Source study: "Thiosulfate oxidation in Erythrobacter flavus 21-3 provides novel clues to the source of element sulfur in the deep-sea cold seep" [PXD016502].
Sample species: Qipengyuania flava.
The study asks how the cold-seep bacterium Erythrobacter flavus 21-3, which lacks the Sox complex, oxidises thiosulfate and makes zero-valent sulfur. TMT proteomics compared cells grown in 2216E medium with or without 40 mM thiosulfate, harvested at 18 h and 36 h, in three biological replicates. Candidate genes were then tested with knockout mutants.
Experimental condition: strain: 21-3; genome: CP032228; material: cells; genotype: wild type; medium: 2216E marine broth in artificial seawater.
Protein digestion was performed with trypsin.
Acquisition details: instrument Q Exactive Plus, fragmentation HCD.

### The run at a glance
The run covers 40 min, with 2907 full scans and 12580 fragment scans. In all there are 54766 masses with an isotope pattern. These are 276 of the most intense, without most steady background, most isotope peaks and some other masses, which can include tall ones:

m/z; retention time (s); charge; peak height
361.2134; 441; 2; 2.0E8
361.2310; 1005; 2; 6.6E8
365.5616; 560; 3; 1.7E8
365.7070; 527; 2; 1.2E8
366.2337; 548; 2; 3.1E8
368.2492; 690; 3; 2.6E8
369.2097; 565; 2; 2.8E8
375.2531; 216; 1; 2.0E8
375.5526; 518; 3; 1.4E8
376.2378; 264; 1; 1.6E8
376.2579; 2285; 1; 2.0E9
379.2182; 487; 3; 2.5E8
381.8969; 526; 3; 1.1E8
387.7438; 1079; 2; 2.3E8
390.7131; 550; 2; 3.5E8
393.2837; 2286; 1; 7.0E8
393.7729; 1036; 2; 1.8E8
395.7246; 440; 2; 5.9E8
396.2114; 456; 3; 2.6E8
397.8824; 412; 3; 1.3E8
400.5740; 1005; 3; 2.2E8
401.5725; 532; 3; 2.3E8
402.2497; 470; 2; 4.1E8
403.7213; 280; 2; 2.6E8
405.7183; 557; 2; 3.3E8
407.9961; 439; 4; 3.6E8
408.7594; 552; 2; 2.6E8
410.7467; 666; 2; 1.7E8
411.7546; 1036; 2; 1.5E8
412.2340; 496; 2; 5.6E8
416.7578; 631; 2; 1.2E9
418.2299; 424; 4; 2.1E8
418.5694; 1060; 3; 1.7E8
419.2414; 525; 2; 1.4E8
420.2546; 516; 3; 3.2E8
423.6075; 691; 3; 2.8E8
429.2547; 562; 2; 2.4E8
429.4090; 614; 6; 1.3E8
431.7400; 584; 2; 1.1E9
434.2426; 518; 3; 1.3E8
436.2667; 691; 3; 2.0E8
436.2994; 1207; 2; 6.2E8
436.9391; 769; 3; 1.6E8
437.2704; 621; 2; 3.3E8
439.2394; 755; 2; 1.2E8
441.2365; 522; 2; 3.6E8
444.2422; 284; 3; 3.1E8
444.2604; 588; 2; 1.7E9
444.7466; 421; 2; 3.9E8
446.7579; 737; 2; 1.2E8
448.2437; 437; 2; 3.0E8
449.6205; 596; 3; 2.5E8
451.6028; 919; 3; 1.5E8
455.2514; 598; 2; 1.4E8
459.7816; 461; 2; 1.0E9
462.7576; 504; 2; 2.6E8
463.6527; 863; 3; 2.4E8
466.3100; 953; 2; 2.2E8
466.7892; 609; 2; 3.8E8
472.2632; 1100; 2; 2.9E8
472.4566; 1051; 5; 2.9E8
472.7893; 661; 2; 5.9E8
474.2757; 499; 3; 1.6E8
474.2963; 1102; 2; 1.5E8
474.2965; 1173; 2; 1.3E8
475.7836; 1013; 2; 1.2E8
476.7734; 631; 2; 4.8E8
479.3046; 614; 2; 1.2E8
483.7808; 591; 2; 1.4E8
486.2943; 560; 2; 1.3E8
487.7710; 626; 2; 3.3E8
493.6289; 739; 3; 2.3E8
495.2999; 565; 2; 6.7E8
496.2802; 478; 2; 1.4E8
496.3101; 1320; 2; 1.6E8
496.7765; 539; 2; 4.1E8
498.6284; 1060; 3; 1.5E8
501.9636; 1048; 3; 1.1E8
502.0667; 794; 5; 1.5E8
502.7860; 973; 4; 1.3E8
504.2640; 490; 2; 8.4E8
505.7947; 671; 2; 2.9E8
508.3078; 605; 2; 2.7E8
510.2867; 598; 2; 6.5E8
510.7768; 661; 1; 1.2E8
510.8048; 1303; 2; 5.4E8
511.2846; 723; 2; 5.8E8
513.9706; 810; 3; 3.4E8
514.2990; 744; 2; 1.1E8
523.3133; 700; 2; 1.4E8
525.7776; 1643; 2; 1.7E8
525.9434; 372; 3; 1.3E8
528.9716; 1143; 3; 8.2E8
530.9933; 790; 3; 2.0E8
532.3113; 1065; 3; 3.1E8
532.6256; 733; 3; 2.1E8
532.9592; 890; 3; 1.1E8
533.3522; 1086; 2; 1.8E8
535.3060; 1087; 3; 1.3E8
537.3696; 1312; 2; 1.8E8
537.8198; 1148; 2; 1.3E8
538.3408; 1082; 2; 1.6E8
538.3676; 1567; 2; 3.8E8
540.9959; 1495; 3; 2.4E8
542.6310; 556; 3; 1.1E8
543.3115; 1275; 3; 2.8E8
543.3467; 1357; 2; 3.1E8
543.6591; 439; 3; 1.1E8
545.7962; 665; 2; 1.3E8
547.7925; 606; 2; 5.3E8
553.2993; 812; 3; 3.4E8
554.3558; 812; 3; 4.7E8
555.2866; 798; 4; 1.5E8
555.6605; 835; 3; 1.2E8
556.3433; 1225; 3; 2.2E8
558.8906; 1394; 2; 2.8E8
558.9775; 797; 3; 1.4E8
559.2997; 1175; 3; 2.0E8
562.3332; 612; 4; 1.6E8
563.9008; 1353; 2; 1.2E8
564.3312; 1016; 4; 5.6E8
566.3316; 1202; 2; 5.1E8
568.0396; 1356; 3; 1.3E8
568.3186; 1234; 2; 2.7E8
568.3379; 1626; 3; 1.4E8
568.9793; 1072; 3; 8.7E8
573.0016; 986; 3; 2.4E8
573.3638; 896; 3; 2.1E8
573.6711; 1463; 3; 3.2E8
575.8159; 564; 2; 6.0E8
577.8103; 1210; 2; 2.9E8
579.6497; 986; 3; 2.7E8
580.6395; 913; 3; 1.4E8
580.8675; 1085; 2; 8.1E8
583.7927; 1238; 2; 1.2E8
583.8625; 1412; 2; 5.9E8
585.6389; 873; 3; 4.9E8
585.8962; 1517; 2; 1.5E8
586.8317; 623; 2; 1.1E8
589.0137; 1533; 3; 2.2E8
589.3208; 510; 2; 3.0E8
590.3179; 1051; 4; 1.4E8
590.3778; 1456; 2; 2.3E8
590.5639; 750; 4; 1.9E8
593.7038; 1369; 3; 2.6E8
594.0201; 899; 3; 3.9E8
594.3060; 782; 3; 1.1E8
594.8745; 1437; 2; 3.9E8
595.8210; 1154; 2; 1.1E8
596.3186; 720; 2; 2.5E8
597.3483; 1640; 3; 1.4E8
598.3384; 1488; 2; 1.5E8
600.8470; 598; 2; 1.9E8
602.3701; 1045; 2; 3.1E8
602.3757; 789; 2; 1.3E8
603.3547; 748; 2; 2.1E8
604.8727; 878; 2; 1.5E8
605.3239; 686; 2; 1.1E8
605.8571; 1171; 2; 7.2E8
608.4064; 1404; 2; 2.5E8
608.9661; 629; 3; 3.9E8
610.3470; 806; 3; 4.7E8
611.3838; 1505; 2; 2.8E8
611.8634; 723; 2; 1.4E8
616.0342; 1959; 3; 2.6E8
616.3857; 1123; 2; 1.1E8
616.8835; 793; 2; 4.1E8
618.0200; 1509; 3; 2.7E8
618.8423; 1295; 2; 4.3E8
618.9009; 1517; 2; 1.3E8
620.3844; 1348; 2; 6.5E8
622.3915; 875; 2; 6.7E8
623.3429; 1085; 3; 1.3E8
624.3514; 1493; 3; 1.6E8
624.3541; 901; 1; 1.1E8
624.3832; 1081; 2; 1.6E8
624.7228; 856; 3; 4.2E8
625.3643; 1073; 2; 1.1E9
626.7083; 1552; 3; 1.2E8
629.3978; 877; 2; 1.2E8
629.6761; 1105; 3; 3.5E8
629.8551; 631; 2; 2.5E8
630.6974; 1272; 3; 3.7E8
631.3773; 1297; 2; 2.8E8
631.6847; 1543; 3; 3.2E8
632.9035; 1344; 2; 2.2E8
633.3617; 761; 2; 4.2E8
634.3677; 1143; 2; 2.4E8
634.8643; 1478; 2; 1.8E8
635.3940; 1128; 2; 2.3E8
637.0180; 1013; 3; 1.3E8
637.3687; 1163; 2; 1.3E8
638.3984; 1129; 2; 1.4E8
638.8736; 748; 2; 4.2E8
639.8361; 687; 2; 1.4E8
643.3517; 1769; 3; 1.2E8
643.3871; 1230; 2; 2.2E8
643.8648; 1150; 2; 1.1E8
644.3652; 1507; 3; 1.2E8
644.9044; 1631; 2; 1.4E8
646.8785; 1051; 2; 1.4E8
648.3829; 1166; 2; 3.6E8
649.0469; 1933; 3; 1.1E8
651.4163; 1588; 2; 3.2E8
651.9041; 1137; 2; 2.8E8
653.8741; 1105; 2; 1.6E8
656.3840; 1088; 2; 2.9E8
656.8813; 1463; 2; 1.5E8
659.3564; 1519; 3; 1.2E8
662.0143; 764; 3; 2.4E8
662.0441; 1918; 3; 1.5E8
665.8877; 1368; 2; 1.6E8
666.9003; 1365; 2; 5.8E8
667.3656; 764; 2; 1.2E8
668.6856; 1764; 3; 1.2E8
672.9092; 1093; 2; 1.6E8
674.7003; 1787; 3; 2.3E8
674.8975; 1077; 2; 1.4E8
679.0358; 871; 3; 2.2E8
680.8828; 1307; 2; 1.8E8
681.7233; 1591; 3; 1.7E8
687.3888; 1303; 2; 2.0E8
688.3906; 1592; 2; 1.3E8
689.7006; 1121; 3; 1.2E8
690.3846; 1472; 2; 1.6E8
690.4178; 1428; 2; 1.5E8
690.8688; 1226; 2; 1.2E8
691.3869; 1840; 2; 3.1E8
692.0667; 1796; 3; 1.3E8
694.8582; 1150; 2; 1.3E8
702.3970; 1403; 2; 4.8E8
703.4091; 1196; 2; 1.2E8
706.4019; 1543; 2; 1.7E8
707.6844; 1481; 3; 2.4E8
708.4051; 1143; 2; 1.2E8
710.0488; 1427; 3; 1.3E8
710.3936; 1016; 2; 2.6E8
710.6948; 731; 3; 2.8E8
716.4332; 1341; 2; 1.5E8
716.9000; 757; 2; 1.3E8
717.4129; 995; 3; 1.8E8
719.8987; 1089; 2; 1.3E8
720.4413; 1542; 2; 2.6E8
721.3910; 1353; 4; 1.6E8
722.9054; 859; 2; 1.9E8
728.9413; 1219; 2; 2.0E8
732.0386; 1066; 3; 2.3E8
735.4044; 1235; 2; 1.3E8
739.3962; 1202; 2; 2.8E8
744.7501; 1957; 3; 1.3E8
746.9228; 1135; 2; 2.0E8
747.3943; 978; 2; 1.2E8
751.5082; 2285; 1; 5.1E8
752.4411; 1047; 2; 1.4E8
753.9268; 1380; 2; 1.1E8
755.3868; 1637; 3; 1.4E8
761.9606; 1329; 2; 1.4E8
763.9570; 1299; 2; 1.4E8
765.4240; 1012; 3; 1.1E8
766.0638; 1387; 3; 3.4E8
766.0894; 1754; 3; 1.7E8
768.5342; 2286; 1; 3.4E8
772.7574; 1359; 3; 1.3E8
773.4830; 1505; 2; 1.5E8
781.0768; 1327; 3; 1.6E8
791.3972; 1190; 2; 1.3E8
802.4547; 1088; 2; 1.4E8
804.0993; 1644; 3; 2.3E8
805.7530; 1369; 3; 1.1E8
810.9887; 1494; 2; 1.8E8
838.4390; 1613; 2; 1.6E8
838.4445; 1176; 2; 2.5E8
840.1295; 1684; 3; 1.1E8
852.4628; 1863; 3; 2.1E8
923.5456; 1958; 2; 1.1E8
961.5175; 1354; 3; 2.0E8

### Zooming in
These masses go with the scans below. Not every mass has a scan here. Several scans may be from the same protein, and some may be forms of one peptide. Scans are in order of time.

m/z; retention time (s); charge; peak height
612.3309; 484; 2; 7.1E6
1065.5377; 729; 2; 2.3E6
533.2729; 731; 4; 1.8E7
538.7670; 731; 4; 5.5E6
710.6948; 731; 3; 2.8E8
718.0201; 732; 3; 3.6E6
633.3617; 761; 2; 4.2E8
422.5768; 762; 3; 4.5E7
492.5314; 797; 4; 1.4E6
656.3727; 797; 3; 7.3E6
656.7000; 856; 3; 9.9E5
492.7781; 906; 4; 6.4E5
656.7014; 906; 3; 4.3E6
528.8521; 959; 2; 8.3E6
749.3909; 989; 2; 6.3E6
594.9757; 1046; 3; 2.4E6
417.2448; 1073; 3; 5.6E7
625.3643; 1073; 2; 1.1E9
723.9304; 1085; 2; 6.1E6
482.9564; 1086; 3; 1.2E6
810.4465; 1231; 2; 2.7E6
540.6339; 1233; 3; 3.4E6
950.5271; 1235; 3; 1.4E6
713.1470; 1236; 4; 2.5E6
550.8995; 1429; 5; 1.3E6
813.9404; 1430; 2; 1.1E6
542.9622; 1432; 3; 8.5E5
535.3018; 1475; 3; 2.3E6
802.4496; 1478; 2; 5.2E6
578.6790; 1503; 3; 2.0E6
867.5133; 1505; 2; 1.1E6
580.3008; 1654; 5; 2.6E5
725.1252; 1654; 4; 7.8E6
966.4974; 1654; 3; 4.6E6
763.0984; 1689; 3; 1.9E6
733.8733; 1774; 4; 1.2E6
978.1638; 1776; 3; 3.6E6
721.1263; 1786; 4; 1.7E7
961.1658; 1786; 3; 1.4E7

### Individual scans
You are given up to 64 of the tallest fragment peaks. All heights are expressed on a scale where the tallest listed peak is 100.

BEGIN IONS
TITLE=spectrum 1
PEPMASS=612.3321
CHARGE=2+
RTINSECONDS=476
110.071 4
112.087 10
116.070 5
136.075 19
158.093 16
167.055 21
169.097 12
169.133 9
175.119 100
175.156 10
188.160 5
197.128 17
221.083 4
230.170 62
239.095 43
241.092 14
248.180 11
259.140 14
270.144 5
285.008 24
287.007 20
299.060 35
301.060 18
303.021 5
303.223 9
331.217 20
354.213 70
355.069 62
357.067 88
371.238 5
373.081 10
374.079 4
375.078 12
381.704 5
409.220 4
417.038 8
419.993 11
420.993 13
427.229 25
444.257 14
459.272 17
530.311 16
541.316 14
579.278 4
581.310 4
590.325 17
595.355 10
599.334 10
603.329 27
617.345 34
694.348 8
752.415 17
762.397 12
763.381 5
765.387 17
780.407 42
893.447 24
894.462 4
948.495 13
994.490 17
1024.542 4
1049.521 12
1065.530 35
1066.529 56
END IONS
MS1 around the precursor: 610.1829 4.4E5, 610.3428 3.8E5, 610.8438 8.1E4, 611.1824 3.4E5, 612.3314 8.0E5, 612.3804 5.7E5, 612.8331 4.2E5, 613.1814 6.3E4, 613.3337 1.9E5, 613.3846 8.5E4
Assignment: (tmt)-TQASYPATR
ID confidence: 99%
Assignments:
ion	m/z
imm(R-17)	112.087
imm(Y)	136.075
y1-17	158.093
y1	175.119
cleaved tag	230.170
y2-17	259.140
internal-PAT	270.144
a1	303.223
b1	331.217
y4-17	427.229
y4	444.257
b2	459.272
b3	530.311
b4-18	599.334
prec-18(2+)	603.329
b4	617.345
y6	694.348
a5	752.415
b5-18	762.397
b5-17	763.381
y7	765.387
b5	780.407
y8	893.447
b7	948.495

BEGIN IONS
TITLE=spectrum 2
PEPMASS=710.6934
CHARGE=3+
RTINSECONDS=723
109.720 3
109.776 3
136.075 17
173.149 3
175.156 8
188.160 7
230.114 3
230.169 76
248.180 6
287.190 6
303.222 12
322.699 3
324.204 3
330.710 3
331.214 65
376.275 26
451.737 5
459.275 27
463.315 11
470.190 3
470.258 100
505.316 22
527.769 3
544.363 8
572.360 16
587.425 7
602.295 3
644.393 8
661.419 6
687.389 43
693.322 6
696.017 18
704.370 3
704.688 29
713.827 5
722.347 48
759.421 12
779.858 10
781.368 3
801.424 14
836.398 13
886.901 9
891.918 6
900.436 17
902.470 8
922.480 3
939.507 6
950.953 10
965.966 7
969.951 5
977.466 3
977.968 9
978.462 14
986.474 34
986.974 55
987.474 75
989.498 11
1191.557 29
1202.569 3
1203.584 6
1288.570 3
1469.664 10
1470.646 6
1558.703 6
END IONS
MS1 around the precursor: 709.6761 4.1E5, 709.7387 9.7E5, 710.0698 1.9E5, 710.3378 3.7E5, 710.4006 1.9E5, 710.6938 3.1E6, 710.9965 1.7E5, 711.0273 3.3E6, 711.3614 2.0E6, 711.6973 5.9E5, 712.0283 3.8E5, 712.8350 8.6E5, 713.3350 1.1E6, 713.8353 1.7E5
Assignment: (tmt)-TQIDNTSSDYDREK(tmt)
ID confidence: 99%
Assignments:
ion	m/z
imm(Y)	136.075
cleaved tag	230.169
a1	303.222
y3-17(2+)	322.699
b1	331.214
y1	376.275
b2	459.275
y5(2+)	470.258
y2	505.316
y6(2+)	527.769
a3	544.363
b3	572.360
y3-17	644.393
y3	661.419
b4	687.389
prec-18(3+)	704.688
y10-17(2+)	713.827
y10(2+)	722.347
y4-17	759.421
y11(2+)	779.858
b5	801.424
y12(2+)	836.398
y13-17(2+)	891.918
y13(2+)	900.436
b6	902.470
y5-17	922.480
y5	939.507
b7	989.498
b9	1191.557
b11	1469.664
y11	1558.703

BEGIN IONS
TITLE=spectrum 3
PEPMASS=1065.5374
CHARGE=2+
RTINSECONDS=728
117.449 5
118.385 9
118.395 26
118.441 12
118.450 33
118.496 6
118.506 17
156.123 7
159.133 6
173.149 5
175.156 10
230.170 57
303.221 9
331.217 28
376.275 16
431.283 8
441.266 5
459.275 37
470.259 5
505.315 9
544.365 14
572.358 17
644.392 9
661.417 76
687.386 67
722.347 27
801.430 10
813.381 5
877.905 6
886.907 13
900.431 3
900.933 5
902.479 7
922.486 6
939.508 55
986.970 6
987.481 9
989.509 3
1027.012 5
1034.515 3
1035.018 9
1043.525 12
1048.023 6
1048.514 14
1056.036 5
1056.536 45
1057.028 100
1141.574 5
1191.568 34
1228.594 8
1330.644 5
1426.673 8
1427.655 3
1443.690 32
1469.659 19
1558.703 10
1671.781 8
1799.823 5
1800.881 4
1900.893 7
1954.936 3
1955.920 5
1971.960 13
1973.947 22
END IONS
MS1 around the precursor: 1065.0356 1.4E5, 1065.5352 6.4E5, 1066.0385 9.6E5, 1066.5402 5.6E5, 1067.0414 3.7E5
The same neutral mass as scan 2, in a different charge state and at about the same time. The peaks in common include scan 2's b11, y1, y2, y3, y5, y10(2+), y11 and y13(2+).
Assignment: (tmt)-TQIDNTSSDYDREK(tmt)
ID confidence: 99%
Assignments:
ion	m/z
cleaved tag	230.170
a1	303.221
b1	331.217
y1	376.275
a2	431.283
b2-18	441.266
b2	459.275
y2	505.315
a3	544.365
b3	572.358
y3-17	644.392
y3	661.417
b4	687.386
y10(2+)	722.347
b5	801.430
b12(2+)	813.381
b13(2+)	877.905
y13(2+)	900.431
y13(2+) isotope	900.933
b6	902.479
y5-17	922.486
y5	939.508
b7	989.509
prec-18(2+)	1056.536
prec-17(2+)	1057.028
y7	1141.574
b9	1191.568
y8	1228.594
y10-17	1426.673
y10	1443.690
b11	1469.659
y11	1558.703
y12	1671.781

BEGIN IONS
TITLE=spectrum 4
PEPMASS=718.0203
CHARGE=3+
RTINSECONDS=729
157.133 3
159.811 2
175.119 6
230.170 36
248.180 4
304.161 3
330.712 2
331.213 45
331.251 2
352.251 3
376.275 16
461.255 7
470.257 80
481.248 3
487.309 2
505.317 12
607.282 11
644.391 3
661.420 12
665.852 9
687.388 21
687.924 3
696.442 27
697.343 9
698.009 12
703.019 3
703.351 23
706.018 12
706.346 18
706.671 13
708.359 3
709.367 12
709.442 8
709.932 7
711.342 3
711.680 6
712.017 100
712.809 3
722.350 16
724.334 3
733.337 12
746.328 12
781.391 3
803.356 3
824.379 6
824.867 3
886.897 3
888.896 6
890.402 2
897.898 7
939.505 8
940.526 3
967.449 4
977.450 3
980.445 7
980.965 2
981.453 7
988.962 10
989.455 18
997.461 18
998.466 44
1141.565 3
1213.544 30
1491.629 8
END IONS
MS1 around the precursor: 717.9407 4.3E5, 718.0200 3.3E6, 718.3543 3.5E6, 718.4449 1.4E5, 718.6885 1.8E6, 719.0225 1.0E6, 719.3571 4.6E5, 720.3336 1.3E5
Against scan 3, this peptide measures about 21.98 Da heavier. Recurring here: scan 3's b1, y1, y2, y3, y5, y7 and y10(2+). Moved by the same mass, divided by the ion's charge: that scan's b4 to 709.367, b9 to 1213.544, b11 to 1491.629, b12(2+) to 824.379, b13(2+) to 888.896.
Assignment: (tmt)-TQIDNTSSDYDREK(tmt) and a sodium ion in place of a proton (+21.982 Da), position not fixed by the fragments
ID confidence: 90%
Assignments:
ion	m/z
cleaved tag	230.170
b1	331.213
y1	376.275
y5-18(2+)	461.255
y5(2+)	470.257
y2-18	487.309
y2	505.317
y3-17	644.391
y3	661.420
b4	709.367
prec-18(3+)	712.017
y10(2+)	722.350
b12(2+)	824.379
b13(2+)	888.896
y5	939.505
y7	1141.565
b9	1213.544
b11	1491.629

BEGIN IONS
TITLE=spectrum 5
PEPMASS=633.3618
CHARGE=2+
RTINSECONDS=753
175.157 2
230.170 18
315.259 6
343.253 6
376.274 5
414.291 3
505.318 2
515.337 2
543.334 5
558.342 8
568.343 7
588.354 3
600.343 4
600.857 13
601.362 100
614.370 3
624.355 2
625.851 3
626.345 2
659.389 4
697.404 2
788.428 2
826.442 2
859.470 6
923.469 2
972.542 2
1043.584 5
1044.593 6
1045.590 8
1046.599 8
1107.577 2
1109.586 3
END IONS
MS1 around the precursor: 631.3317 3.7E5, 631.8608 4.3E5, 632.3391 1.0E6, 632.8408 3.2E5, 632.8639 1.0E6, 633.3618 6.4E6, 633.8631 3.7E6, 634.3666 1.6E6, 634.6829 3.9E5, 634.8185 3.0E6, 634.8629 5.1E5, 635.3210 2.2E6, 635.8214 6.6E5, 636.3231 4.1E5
Assignment: (tmt)-IAEAM(ox)EK(tmt)
ID confidence: 45%
Also possible: (tmt)-LAEAM(ox)EK(tmt) (prob. 45%)
The sequence fits with Ile and with Leu.
Assignments, taking the likeliest candidate:
ion	m/z
cleaved tag	230.170
a1	315.259
b1	343.253
y1	376.274
b2	414.291
y2	505.318
a3	515.337
b3	543.334
y3-64	588.354
prec-64(2+)	601.362
b4	614.370
prec-18(2+)	624.355
y4-64	659.389
b5-64	697.404
y6-64	859.470
y6	923.469

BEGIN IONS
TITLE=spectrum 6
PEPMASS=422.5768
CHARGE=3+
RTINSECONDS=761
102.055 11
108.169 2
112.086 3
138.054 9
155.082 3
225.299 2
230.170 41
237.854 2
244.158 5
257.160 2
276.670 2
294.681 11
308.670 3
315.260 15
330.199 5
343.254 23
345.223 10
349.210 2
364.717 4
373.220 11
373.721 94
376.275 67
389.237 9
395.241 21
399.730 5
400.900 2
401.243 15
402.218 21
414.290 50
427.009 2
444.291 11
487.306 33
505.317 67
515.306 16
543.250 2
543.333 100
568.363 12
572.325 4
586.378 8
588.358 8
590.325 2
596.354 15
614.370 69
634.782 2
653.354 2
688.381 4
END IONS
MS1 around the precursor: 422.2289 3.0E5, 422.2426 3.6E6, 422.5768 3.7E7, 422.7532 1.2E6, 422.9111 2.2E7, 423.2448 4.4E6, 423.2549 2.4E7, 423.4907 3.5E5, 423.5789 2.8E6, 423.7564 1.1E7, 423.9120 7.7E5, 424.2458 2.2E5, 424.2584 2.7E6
Assignment: (tmt)-IAEAM(ox)EK(tmt)
ID confidence: 50%
Also possible: (tmt)-LAEAM(ox)EK(tmt) (prob. 50%)
The sequence fits with Ile and with Leu.
Assignments, taking the likeliest candidate:
ion	m/z
imm(E)	102.055
cleaved tag	230.170
y2-18(2+)	244.158
a1	315.260
b1	343.254
y1	376.275
prec-64(3+)	401.243
b2	414.290
y2-18	487.306
y2	505.317
b3	543.333
a4	586.378
y3-64	588.358
b4-18	596.354
b4	614.370

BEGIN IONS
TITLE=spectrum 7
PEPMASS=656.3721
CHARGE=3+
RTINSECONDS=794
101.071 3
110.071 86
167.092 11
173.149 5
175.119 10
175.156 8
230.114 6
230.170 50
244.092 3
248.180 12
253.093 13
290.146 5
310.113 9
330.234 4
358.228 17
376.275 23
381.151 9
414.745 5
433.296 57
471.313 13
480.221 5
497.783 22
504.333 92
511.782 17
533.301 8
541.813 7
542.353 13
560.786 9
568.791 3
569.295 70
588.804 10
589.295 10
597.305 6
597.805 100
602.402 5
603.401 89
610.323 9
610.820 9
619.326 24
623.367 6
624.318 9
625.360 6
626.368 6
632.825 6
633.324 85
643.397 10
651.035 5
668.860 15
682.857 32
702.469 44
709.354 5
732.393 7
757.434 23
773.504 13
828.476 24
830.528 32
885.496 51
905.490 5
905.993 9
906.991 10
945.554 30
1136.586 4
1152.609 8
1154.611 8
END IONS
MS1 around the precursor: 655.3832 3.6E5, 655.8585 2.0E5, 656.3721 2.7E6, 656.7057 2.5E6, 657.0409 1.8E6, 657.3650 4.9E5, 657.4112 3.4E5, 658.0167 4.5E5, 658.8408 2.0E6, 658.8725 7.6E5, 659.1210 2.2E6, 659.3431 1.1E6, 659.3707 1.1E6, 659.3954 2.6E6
Assignment: (tmt)-QIATNAGHDGAVVAGK(tmt)
ID confidence: 99%
Assignments:
ion	m/z
imm(Q)	101.071
imm(H)	110.071
cleaved tag	230.170
internal-DGA	244.092
internal-HD	253.093
internal-GHD	310.113
a1	330.234
b1	358.228
y1	376.275
internal-AGHD	381.151
y2	433.296
b2	471.313
y3	504.333
b8(2+)	511.782
y9-17(2+)	533.301
y9(2+)	541.813
b3	542.353
b9-17(2+)	560.786
b9(2+)	569.295
b10-18(2+)	588.804
b10-17(2+)	589.295
b10(2+)	597.805
y4	603.401
b11-18(2+)	624.318
b4-17	626.368
b11(2+)	633.324
b4	643.397
b12(2+)	682.857
y5	702.469
b13(2+)	732.393
b5	757.434
y6	773.504
b6	828.476
y7	830.528
b7	885.496
y8	945.554

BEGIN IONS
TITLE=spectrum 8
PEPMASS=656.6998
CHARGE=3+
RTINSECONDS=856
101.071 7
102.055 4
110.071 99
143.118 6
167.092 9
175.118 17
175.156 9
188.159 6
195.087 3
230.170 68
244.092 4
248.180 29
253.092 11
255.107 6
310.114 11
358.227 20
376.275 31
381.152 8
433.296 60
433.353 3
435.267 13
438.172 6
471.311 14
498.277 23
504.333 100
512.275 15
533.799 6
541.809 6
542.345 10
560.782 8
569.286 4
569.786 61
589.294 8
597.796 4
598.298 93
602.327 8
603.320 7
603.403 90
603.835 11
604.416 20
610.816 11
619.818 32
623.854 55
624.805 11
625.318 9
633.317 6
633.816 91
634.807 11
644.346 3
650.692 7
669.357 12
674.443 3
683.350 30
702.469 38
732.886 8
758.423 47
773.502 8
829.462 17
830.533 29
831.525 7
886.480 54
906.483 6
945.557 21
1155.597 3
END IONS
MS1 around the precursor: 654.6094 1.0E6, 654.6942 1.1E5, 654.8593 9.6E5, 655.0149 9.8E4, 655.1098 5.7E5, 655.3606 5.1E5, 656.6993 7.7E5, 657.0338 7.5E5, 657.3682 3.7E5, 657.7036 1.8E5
Against scan 7, this peptide measures about 0.98 Da heavier. Recurring here: scan 7's y2, y3, y4, y5, y6, y7, y8 and y9(2+). Shifted by that mass, divided by the ion's charge: scan 7's b5 to 758.423, b6 to 829.462, b7 to 886.480, b8(2+) to 512.275, b9(2+) to 569.786.
Assignment: (tmt)-QIATN(deam)AGHDGAVVAGK(tmt)
ID confidence: 98%
Assignments:
ion	m/z
imm(Q)	101.071
imm(H)	110.071
internal-GH-28	167.092
internal-GH	195.087
cleaved tag	230.170
internal-N(deam)AG	244.092
internal-HD	253.092
internal-GHD	310.114
b1	358.227
y1	376.275
internal-N(deam)AGH	381.152
y2	433.296
b2	471.311
y3	504.333
b8(2+)	512.275
y9(2+)	541.809
b3	542.345
b9-18(2+)	560.782
b9(2+)	569.786
b10-18(2+)	589.294
b10(2+)	598.298
y4	603.403
b11-18(2+)	624.805
b11(2+)	633.816
prec-18(3+)	650.692
b12(2+)	683.350
y5	702.469
b13(2+)	732.886
b5	758.423
y6	773.502
b6	829.462
y7	830.533
b7	886.480
y8	945.557

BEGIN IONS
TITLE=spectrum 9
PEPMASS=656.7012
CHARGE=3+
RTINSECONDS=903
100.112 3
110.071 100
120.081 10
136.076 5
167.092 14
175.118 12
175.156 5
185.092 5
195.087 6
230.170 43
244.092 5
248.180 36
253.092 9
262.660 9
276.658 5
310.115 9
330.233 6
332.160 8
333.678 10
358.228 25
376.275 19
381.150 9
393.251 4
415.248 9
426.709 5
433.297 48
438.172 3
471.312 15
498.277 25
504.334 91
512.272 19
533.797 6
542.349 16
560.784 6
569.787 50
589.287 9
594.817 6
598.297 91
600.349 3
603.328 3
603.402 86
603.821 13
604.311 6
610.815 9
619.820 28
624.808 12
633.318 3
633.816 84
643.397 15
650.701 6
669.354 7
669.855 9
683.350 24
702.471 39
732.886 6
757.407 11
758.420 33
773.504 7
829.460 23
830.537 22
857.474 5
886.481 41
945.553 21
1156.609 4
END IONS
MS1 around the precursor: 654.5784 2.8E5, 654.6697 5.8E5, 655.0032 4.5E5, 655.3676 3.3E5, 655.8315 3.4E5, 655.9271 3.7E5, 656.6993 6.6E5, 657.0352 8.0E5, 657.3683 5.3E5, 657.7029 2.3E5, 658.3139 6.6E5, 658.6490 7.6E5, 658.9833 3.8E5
The same precursor as scan 8. Shared peaks include scan 8's b13(2+), y1, y2, y3, y4, y5, y6 and y8.
Assignment: (tmt)-QIATN(deam)AGHDGAVVAGK(tmt)
ID confidence: 99%
Assignments:
ion	m/z
imm(H)	110.071
internal-GH-28	167.092
internal-GH	195.087
cleaved tag	230.170
internal-N(deam)AG	244.092
internal-HD	253.092
internal-GHD	310.115
a1	330.233
b1	358.228
y1	376.275
internal-N(deam)AGH	381.150
y2	433.297
b2	471.312
y3	504.334
b8(2+)	512.272
b3	542.349
b9-18(2+)	560.784
b9(2+)	569.787
b10-18(2+)	589.287
b10(2+)	598.297
y4	603.402
b11-18(2+)	624.808
b11(2+)	633.816
b4	643.397
prec-18(3+)	650.701
b12(2+)	683.350
y5	702.471
b13(2+)	732.886
b5	758.420
y6	773.504
b6	829.460
b7	886.481
y8	945.553

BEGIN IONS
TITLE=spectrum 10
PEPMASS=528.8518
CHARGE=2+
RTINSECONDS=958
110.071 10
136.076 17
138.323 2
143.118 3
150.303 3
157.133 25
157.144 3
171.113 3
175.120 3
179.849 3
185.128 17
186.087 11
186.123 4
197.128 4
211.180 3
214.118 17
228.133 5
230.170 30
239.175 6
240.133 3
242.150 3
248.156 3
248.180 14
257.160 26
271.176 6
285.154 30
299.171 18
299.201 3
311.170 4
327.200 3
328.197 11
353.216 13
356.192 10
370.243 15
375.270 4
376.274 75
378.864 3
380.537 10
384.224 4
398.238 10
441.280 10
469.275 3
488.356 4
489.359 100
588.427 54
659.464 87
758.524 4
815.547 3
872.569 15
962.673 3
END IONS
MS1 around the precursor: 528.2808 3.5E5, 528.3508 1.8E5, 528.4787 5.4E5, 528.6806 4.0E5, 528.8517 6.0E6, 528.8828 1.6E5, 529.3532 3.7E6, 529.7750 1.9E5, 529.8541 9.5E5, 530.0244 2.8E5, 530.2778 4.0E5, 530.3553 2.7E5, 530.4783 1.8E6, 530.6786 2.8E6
Assignment: LAGGVAVIK(tmt)
ID confidence: 99%
Assignments:
ion	m/z
internal-VA-28	143.118
a2	157.133
internal-VA	171.113
b2	185.128
internal-AGG	186.087
internal-GGV	214.118
internal-GVA	228.133
cleaved tag	230.170
b3	242.150
a4	271.176
internal-AGGV	285.154
b4	299.171
internal-GVAV	327.200
a5	370.243
y1	376.274
b5	398.238
a6	441.280
b6	469.275
y2	489.359
y3	588.427
y4	659.464
y5	758.524
y6	815.547
y7	872.569

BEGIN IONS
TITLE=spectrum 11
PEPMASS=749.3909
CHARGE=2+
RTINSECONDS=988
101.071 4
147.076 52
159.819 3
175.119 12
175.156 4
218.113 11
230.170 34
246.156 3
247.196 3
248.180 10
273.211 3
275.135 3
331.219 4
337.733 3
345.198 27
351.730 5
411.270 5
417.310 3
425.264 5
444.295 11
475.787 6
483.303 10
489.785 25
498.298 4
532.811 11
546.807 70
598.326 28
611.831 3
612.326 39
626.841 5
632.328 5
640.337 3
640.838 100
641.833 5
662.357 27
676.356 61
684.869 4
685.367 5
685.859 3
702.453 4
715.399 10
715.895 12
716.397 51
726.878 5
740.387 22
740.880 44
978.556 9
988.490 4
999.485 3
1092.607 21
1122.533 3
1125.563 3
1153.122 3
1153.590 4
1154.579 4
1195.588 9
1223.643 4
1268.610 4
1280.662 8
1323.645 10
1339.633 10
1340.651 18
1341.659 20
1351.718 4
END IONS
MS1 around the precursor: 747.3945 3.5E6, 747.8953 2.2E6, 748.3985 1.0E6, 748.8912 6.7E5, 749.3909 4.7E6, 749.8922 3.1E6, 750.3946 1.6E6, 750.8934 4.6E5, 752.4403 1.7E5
Assignment: (tmt)-DK(tmt)FENMGAQ
ID confidence: 99%
Assignments:
ion	m/z
imm(Q)	101.071
y1	147.076
y2	218.113
cleaved tag	230.170
y3	275.135
b1	345.198
b4(2+)	489.785
b5(2+)	546.807
b6(2+)	612.326
b7-17(2+)	632.328
b7(2+)	640.838
b8(2+)	676.356
b2	702.453
prec-18(2+)	740.387
prec-17(2+)	740.880
b4	978.556
b5	1092.607
y8	1153.590
b6	1223.643
b7	1280.662

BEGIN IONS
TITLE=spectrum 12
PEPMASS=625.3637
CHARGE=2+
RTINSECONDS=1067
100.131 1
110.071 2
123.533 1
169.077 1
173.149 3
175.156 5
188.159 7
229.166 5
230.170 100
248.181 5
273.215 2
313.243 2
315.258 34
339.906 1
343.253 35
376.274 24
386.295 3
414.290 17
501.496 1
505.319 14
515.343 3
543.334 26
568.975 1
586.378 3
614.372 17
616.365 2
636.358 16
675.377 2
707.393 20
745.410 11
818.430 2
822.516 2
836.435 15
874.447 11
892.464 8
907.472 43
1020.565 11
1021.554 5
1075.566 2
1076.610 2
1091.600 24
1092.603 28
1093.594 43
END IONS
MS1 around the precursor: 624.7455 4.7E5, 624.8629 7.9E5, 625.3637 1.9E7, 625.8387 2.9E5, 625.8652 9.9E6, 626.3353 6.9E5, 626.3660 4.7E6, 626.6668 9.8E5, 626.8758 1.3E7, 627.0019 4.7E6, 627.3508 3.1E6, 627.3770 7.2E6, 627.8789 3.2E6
Assignment: (tmt)-IAEAMEK(tmt)
ID confidence: 50%
Also possible: (tmt)-LAEAMEK(tmt) (prob. 50%)
The sequence fits with Ile and with Leu.
Assignments, taking the likeliest candidate:
ion	m/z
cleaved tag	230.170
a1	315.258
b1	343.253
y1	376.274
a2	386.295
b2	414.290
y2	505.319
a3	515.343
b3	543.334
a4	586.378
b4	614.372
y3	636.358
y4	707.393
b5	745.410
y5-18	818.430
y5	836.435
b6	874.447
y6	907.472

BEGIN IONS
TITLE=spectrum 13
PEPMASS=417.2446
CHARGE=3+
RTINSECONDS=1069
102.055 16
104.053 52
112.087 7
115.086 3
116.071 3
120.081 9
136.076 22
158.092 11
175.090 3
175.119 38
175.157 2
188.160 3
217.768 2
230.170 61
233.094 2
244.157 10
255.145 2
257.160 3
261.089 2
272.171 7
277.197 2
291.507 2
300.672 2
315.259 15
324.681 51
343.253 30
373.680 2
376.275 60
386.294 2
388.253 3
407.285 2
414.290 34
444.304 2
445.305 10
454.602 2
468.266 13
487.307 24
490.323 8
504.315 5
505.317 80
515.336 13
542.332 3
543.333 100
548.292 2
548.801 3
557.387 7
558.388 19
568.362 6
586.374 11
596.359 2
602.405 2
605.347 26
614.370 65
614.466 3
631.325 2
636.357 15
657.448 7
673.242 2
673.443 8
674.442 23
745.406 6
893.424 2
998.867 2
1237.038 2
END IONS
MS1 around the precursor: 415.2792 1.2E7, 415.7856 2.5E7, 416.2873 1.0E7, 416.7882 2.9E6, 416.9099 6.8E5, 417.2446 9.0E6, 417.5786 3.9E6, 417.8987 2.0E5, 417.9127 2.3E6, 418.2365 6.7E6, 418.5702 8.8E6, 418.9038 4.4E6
Assignment: (tmt)-IAEAMEK(tmt)
ID confidence: 50%
Also possible: (tmt)-LAEAMEK(tmt) (prob. 50%)
The sequence fits with Ile and with Leu.
Assignments, taking the likeliest candidate:
ion	m/z
imm(E)	102.055
imm(M)	104.053
cleaved tag	230.170
internal-ME-28	233.094
y2-18(2+)	244.157
internal-ME	261.089
a1	315.259
b1	343.253
y1	376.275
a2	386.294
b2	414.290
y2-18	487.307
y2	505.317
a3	515.336
b3	543.333
a4	586.374
b4-18	596.359
b4	614.370
y3	636.357
b5	745.406

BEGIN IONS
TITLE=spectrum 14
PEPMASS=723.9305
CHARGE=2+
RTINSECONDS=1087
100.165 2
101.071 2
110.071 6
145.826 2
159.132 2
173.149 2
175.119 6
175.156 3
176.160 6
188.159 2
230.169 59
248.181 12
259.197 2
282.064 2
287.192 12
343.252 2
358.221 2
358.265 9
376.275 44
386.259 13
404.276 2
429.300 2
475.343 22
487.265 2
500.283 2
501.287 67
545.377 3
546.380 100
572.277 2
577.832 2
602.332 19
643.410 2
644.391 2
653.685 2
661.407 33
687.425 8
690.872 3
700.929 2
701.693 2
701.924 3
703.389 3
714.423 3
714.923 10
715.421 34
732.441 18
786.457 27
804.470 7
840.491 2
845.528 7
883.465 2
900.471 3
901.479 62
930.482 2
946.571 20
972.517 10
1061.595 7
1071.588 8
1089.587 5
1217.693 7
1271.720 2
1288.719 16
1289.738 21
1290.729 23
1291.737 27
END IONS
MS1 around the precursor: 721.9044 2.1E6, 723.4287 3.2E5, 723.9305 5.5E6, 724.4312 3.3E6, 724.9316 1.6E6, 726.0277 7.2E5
Assignment: (tmt)-GVDTLAN(deam)AVK(tmt)
ID confidence: 99%
Assignments:
ion	m/z
cleaved tag	230.169
a1	259.197
b1	287.192
a2	358.265
y1	376.275
b2	386.259
y2	475.343
b3	501.287
y3	546.380
b4	602.332
y4	661.407
a5	687.425
prec-18(2+)	714.923
b5	715.421
y5	732.441
b6	786.457
y6	845.528
b7-18	883.465
b7	901.479
y7	946.571
b8	972.517
y8	1061.595
b9	1071.588

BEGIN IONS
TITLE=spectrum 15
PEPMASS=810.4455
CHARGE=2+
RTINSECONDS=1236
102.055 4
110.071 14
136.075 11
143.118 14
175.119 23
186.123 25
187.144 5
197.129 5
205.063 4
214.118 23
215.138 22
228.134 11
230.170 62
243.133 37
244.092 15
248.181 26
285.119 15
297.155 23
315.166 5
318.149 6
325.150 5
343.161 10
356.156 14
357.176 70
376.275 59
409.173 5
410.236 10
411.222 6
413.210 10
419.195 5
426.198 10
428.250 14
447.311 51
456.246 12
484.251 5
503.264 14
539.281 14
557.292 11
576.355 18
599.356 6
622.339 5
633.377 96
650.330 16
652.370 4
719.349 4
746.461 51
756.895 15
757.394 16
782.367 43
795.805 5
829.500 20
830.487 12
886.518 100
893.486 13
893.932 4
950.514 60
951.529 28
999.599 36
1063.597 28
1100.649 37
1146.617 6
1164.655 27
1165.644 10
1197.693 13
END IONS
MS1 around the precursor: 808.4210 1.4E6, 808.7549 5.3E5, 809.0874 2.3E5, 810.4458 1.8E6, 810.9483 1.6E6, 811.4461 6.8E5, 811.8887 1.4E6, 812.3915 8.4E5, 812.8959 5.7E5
Assignment: LENVTLGM(ox)LGEAK(tmt)
ID confidence: 99%
Assignments:
ion	m/z
imm(E)	102.055
internal-NV-28	186.123
internal-GM(ox)	205.063
internal-NV	214.118
a2	215.138
cleaved tag	230.170
b2	243.133
internal-EN	244.092
internal-NVT-18	297.155
internal-NVT	315.166
internal-LGM(ox)	318.149
internal-ENV-18	325.150
internal-ENV	343.161
b3	357.176
y1	376.275
internal-TLGM(ox)	419.195
a4	428.250
y2	447.311
b4	456.246
b5-18	539.281
b5	557.292
y3	576.355
y4	633.377
b6-18	652.370
y5	746.461
y6-64	829.500
y7-64	886.518
y6	893.486
y7	950.514
y8-64	999.599
y8	1063.597
y9-64	1100.649
y9	1164.655

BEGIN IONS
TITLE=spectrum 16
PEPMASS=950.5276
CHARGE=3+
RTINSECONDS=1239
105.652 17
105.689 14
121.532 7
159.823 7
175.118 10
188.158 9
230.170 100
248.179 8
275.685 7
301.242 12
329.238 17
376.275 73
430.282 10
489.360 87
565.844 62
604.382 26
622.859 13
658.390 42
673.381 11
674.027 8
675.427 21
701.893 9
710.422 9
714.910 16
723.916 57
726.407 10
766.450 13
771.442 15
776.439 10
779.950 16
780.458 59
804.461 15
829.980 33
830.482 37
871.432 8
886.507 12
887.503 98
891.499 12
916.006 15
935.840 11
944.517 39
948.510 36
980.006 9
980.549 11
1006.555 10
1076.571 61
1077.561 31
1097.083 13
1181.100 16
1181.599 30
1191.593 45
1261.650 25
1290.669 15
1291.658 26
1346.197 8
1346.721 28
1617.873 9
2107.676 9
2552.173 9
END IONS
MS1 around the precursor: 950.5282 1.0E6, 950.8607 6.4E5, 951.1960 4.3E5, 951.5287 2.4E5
Assignment: (tmt)-VTIDK(tmt)DNTTIVDGAGSEADIK(tmt)
ID confidence: 99%
Assignments:
ion	m/z
cleaved tag	230.170
a1	301.242
b1	329.238
y1	376.275
b2	430.282
y2	489.360
b6(2+)	565.844
y3	604.382
b7(2+)	622.859
b4	658.390
b8(2+)	673.381
y4	675.427
b9-18(2+)	714.910
b9(2+)	723.916
b10-18(2+)	771.442
b10(2+)	780.458
y5	804.461
b11(2+)	829.980
b11(2+) isotope	830.482
b12(2+)	887.503
y6	891.499
b13(2+)	916.006
prec-18(3+)	944.517
y7	948.510
y9	1076.571
b19(2+)	1181.100
b19(2+) isotope	1181.599
y10	1191.593
y11	1290.669

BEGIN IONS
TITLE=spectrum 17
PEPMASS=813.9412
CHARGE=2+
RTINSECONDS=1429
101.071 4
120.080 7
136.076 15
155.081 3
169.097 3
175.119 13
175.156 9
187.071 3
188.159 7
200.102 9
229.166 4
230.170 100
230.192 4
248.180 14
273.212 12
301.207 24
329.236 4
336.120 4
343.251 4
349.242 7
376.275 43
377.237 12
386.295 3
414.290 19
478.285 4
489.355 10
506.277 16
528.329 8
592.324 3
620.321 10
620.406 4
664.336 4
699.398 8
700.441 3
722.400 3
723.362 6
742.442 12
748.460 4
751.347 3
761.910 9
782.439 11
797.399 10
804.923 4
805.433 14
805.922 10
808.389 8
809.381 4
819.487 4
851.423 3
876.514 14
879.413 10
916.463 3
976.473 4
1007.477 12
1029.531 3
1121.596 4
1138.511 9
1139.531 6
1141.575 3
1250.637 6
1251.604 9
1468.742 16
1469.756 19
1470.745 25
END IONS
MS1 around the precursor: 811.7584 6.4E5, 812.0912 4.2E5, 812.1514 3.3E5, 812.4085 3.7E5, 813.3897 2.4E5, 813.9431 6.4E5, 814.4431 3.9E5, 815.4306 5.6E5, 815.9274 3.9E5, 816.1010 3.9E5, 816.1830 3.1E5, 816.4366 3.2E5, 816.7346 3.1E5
Assignment: (tmt)-FENMGAQMIK(tmt)
ID confidence: 99%
Assignments:
ion	m/z
imm(Q)	101.071
imm(F)	120.080
cleaved tag	230.170
a1	349.242
y1	376.275
b1	377.237
a2	478.285
y2	489.355
b2	506.277
a3	592.324
b3	620.321
y3	620.406
y4	748.460
prec-18(2+)	804.923
prec-17(2+)	805.433
b5	808.389
y5	819.487
a6	851.423
y6	876.514
b6	879.413
b7	1007.477
y8	1121.596
b8	1138.511
y9	1250.637
b9	1251.604

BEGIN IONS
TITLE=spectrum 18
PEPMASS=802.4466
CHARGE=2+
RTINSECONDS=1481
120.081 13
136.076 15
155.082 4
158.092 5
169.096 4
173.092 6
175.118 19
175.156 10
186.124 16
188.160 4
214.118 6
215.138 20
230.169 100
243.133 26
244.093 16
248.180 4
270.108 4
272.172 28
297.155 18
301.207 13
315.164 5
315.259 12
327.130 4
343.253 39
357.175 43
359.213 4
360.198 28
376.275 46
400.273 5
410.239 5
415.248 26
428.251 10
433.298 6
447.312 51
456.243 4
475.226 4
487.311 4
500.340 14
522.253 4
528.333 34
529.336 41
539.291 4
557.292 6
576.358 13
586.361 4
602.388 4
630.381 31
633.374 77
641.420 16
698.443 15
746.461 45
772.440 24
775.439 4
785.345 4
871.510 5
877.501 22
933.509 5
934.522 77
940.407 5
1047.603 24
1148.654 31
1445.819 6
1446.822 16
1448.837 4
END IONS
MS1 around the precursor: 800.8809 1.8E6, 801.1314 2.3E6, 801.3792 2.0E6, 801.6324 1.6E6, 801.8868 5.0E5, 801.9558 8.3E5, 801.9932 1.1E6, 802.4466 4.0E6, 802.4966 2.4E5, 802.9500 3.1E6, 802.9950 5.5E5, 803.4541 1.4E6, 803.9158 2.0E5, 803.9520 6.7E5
Against scan 15, this peptide measures about 16.00 Da lighter. Recurring here: that scan's b3, b4, b5, y1, y2, y3, y4 and y5. Shifted by that mass: that scan's y6 to 877.501, y7 to 934.522, y8 to 1047.603, y9 to 1148.654.
Assignment: LENVTLGMLGEAK(tmt)
ID confidence: 99%
Assignments:
ion	m/z
internal-NV-28	186.124
internal-NV	214.118
a2	215.138
cleaved tag	230.169
b2	243.133
internal-EN	244.093
internal-NVT-18	297.155
internal-NVT	315.164
b3	357.175
y1	376.275
a4	428.251
y2	447.312
b4	456.243
b5	557.292
y3	576.358
y4	633.374
y5	746.461
y6	877.501
y7	934.522
y8	1047.603
y9	1148.654

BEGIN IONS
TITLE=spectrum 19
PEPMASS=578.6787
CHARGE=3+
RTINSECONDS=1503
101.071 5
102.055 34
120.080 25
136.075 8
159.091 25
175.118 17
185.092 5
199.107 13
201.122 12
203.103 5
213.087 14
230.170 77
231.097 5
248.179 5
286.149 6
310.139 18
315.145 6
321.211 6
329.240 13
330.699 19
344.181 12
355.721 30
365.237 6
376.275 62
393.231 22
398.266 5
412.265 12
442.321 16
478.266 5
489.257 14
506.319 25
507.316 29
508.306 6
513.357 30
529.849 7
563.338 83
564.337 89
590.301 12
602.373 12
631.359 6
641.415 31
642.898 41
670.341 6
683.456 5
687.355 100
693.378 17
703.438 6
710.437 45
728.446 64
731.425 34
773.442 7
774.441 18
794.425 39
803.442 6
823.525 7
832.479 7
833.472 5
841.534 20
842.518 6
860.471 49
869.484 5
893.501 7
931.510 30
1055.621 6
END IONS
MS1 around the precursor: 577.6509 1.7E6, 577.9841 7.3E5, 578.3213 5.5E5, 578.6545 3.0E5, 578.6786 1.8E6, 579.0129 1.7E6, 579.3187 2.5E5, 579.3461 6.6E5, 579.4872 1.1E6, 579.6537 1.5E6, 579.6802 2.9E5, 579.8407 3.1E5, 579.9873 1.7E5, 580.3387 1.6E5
Assignment: (tmt)-VLAQSIVTEGMK(tmt)
ID confidence: 99%
Assignments:
ion	m/z
imm(Q)	101.071
imm(E)	102.055
cleaved tag	230.170
b1	329.240
y1	376.275
b2	442.321
y2	507.316
b3	513.357
y3	564.337
b4	641.415
y4	693.378
b5-18	710.437
b5	728.446
y5	794.425
b6-18	823.525
b6	841.534
y6	893.501

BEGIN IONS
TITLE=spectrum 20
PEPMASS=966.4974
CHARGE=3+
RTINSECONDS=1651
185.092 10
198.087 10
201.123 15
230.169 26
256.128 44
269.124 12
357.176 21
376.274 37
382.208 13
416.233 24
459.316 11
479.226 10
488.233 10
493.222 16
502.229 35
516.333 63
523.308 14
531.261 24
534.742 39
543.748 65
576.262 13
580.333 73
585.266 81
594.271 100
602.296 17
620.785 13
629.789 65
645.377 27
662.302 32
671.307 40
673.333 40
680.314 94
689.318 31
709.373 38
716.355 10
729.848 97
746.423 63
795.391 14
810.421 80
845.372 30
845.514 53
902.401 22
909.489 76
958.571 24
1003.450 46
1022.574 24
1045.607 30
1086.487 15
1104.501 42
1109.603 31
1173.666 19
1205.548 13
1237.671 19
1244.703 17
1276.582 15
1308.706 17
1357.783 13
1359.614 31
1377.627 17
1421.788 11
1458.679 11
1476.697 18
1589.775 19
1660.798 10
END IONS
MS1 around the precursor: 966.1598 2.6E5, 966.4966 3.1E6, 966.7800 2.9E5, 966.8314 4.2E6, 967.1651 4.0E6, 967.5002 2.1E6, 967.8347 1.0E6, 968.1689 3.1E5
Assignment: (tmt)-AN(deam)DAAGDGTTTATVLAQSIVTEGM(ox)K(tmt)
ID confidence: 98%
Assignments:
ion	m/z
internal-TV	201.123
cleaved tag	230.169
y1	376.274
b2	416.233
y3-64	516.333
y2	523.308
b3	531.261
y3	580.333
b4-17	585.266
b4	602.296
y4-64	645.377
b5	673.333
y4	709.373
y5-64	746.423
y5	810.421
b7	845.372
b8	902.401
y6	909.489
y7-64	958.571
b9	1003.450
y7	1022.574
y8-64	1045.607
b10-18	1086.487
b10	1104.501
y8	1109.603
y9-64	1173.666
b11	1205.548
y9	1237.671
y10-64	1244.703
b12	1276.582
y10	1308.706
y11-64	1357.783
b13-18	1359.614
b13	1377.627
y11	1421.788
b14-18	1458.679
b14	1476.697
b15	1589.775

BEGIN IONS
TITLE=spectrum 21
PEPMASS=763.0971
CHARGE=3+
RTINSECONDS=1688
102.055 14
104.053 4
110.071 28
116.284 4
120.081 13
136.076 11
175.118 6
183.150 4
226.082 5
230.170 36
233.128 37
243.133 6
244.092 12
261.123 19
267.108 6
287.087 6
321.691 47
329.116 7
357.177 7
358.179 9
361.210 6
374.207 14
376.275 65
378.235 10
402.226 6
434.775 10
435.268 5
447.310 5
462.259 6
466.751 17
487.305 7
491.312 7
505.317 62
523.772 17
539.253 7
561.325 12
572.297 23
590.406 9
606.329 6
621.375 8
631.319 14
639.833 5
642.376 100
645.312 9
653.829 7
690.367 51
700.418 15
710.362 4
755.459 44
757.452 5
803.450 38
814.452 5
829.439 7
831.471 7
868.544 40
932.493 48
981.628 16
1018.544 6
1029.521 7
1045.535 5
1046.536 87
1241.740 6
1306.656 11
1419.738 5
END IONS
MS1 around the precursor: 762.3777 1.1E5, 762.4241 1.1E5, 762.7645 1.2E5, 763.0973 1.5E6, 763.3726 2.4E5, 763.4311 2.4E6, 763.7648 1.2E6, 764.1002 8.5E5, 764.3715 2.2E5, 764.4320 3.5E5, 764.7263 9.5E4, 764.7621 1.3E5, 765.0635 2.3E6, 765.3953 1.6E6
Assignment: (tmt)-MTVELENPYILIHEK(tmt)
ID confidence: 99%
Assignments:
ion	m/z
imm(E)	102.055
imm(M)	104.053
imm(H)	110.071
imm(Y)	136.076
internal-EN-18	226.082
cleaved tag	230.170
internal-PY-28	233.128
internal-EL	243.133
internal-EN	244.092
internal-PY	261.123
internal-HE	267.108
y3(2+)	321.691
internal-LEN	357.177
b1	361.210
internal-PYI	374.207
y1	376.275
y4(2+)	378.235
y5(2+)	434.775
b2	462.259
y2-18	487.305
y6(2+)	491.312
y2	505.317
b3	561.325
y8(2+)	621.375
y3	642.376
b4	690.367
y4	755.459
b5	803.450
y5	868.544
b6	932.493
y6	981.628
a7	1018.544
b7	1046.536
y8	1241.740
b9	1306.656
b10	1419.738

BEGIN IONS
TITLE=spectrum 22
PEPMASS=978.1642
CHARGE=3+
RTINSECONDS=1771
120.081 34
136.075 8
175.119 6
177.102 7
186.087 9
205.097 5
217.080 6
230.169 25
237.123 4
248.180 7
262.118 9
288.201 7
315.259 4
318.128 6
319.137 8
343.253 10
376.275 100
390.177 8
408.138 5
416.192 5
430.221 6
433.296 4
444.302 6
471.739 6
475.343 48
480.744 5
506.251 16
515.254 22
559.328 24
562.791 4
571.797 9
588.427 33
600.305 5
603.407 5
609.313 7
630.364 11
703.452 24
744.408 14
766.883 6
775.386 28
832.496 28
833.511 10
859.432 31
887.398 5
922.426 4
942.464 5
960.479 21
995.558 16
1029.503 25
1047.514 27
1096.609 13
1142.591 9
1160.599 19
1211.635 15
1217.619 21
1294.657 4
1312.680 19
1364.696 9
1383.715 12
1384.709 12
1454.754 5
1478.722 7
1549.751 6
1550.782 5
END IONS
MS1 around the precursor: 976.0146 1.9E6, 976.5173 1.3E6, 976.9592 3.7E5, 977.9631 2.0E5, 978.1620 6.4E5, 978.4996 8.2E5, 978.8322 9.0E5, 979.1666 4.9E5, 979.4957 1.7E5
Assignment: (tmt)-LTDANDTSLGFNAATDTYEDLVK(tmt)
ID confidence: 99%
Assignments:
ion	m/z
imm(F)	120.081
imm(Y)	136.075
internal-GF-28	177.102
internal-AN	186.087
internal-GF	205.097
internal-TD	217.080
cleaved tag	230.169
internal-FN	262.118
a1	315.259
internal-TDT	318.128
internal-GFN	319.137
b1	343.253
y1	376.275
internal-GFNA	390.177
internal-YED	408.138
b2	444.302
y2	475.343
b3	559.328
y3	588.427
b4	630.364
y4	703.452
b5	744.408
y5	832.496
b6	859.432
b7-18	942.464
b7	960.479
y6	995.558
b8-18	1029.503
b8	1047.514
y7	1096.609
b9-18	1142.591
b9	1160.599
y8	1211.635
b10	1217.619
y9	1312.680
b11	1364.696
y10	1383.715
y10 isotope	1384.709
y11	1454.754
b12	1478.722
y12-18	1550.782

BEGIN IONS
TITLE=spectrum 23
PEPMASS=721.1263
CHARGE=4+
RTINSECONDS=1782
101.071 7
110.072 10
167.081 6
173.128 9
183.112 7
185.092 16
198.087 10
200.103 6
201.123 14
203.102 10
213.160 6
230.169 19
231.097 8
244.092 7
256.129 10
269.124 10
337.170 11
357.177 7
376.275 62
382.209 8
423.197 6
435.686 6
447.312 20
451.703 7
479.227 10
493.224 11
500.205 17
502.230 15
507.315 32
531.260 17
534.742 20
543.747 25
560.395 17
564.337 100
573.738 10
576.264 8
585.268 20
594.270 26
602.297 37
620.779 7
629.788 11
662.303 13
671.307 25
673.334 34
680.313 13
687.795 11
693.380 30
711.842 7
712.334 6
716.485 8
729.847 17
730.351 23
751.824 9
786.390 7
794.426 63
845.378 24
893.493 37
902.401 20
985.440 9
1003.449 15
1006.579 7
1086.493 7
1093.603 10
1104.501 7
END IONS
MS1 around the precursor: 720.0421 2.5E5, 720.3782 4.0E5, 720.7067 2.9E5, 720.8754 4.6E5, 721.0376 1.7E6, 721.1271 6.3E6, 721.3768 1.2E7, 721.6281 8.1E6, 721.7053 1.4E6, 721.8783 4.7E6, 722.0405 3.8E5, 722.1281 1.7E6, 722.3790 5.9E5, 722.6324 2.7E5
Against scan 20, the neutral mass is about 15.99 Da lighter. Recurring here: scan 20's b3, b4, b5, b7, b8, b9, b10 and y1. Moved by the same mass: scan 20's y2 to 507.315, y3 to 564.337, y4 to 693.380, y5 to 794.426, y6 to 893.493.
Assignment: (tmt)-AN(deam)DAAGDGTTTATVLAQSIVTEGMK(tmt)
ID confidence: 95%
Assignments:
ion	m/z
imm(Q)	101.071
internal-TV-28	173.128
internal-TV-18	183.112
internal-TT-18	185.092
internal-AQ	200.103
internal-TV	201.123
internal-TT	203.102
internal-VL	213.160
cleaved tag	230.169
internal-TE	231.097
internal-AGD	244.092
y1	376.275
y2	507.315
b3	531.260
y3	564.337
b4-17	585.268
b4	602.297
b5	673.334
y4	693.380
b6	730.351
y5	794.426
b7	845.378
y6	893.493
b8	902.401
b9-18	985.440
b9	1003.449
y7	1006.579
b10-18	1086.493
y8	1093.603
b10	1104.501

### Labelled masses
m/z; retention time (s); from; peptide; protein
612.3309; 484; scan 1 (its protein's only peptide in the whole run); (tmt)-TQASYPATR; Delta-aminolevulinic acid dehydratase (A0A3T1CEV7) (rests on one peptide)
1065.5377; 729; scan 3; (tmt)-TQIDNTSSDYDREK(tmt); groL2
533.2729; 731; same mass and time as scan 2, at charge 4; (tmt)-TQIDNTSSDYDREK(tmt); groL2
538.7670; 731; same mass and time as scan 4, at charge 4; (tmt)-TQIDNTSSDYDREK(tmt) with a sodium ion in place of a proton (+21.982 Da); the site is not settled; groL2
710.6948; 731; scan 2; (tmt)-TQIDNTSSDYDREK(tmt); groL2
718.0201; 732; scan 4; (tmt)-TQIDNTSSDYDREK(tmt) with a sodium ion in place of a proton (+21.982 Da) (unlocalised); groL2
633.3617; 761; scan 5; (tmt)-IAEAM(ox)EK(tmt) (I or L uncertain); groL2
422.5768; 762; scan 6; (tmt)-IAEAM(ox)EK(tmt) (I or L uncertain); groL2
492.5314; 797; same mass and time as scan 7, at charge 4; (tmt)-QIATNAGHDGAVVAGK(tmt); groL2
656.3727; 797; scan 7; (tmt)-QIATNAGHDGAVVAGK(tmt); groL2
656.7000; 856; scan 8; (tmt)-QIATN(deam)AGHDGAVVAGK(tmt); groL2
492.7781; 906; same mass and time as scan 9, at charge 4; (tmt)-QIATN(deam)AGHDGAVVAGK(tmt); groL2
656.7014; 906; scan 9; (tmt)-QIATN(deam)AGHDGAVVAGK(tmt); groL2
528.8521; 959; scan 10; LAGGVAVIK(tmt); groL2
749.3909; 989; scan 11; (tmt)-DK(tmt)FENMGAQ; groL2
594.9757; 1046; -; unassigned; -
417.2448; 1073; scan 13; (tmt)-IAEAMEK(tmt) (I or L uncertain); groL2
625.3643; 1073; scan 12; (tmt)-IAEAMEK(tmt) (I or L uncertain); groL2
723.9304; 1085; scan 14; (tmt)-GVDTLAN(deam)AVK(tmt); groL2
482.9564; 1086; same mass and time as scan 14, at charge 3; (tmt)-GVDTLAN(deam)AVK(tmt); groL2
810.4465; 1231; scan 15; LENVTLGM(ox)LGEAK(tmt); groL2
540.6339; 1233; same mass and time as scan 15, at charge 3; LENVTLGM(ox)LGEAK(tmt); groL2
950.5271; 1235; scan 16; (tmt)-VTIDK(tmt)DNTTIVDGAGSEADIK(tmt); groL2
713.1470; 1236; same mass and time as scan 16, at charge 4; (tmt)-VTIDK(tmt)DNTTIVDGAGSEADIK(tmt); groL2
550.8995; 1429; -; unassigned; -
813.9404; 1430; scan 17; (tmt)-FENMGAQMIK(tmt); groL2
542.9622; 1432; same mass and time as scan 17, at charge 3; (tmt)-FENMGAQMIK(tmt); groL2
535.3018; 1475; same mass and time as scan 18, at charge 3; LENVTLGMLGEAK(tmt); groL2
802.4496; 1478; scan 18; LENVTLGMLGEAK(tmt); groL2
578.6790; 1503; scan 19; (tmt)-VLAQSIVTEGMK(tmt); groL2
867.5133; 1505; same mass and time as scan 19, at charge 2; (tmt)-VLAQSIVTEGMK(tmt); groL2
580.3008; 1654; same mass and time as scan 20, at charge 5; (tmt)-AN(deam)DAAGDGTTTATVLAQSIVTEGM(ox)K(tmt); groL2
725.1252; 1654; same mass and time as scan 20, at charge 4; (tmt)-AN(deam)DAAGDGTTTATVLAQSIVTEGM(ox)K(tmt); groL2
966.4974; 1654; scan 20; (tmt)-AN(deam)DAAGDGTTTATVLAQSIVTEGM(ox)K(tmt); groL2
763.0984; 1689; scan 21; (tmt)-MTVELENPYILIHEK(tmt); groL2
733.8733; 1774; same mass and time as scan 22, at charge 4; (tmt)-LTDANDTSLGFNAATDTYEDLVK(tmt); groL2
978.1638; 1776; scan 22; (tmt)-LTDANDTSLGFNAATDTYEDLVK(tmt); groL2
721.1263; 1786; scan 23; (tmt)-AN(deam)DAAGDGTTTATVLAQSIVTEGMK(tmt); groL2
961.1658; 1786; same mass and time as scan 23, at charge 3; (tmt)-AN(deam)DAAGDGTTTATVLAQSIVTEGMK(tmt); groL2

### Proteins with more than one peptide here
- Scans 2, 3, 4, 5, 6, 7, 8, 9, 10, 11, 12, 13, 14, 15, 16, 17, 18, 19, 20, 21, 22 and 23: 13 peptides of Chaperonin GroEL (groL2, A0A3T1CE91, Qipengyuania flava). These scans cover residues 19-28, 64-75, 81-105, 162-168, 211-225, 309-321, 323-343, 351-364, 372-380 and 453-491 of its 549 residues.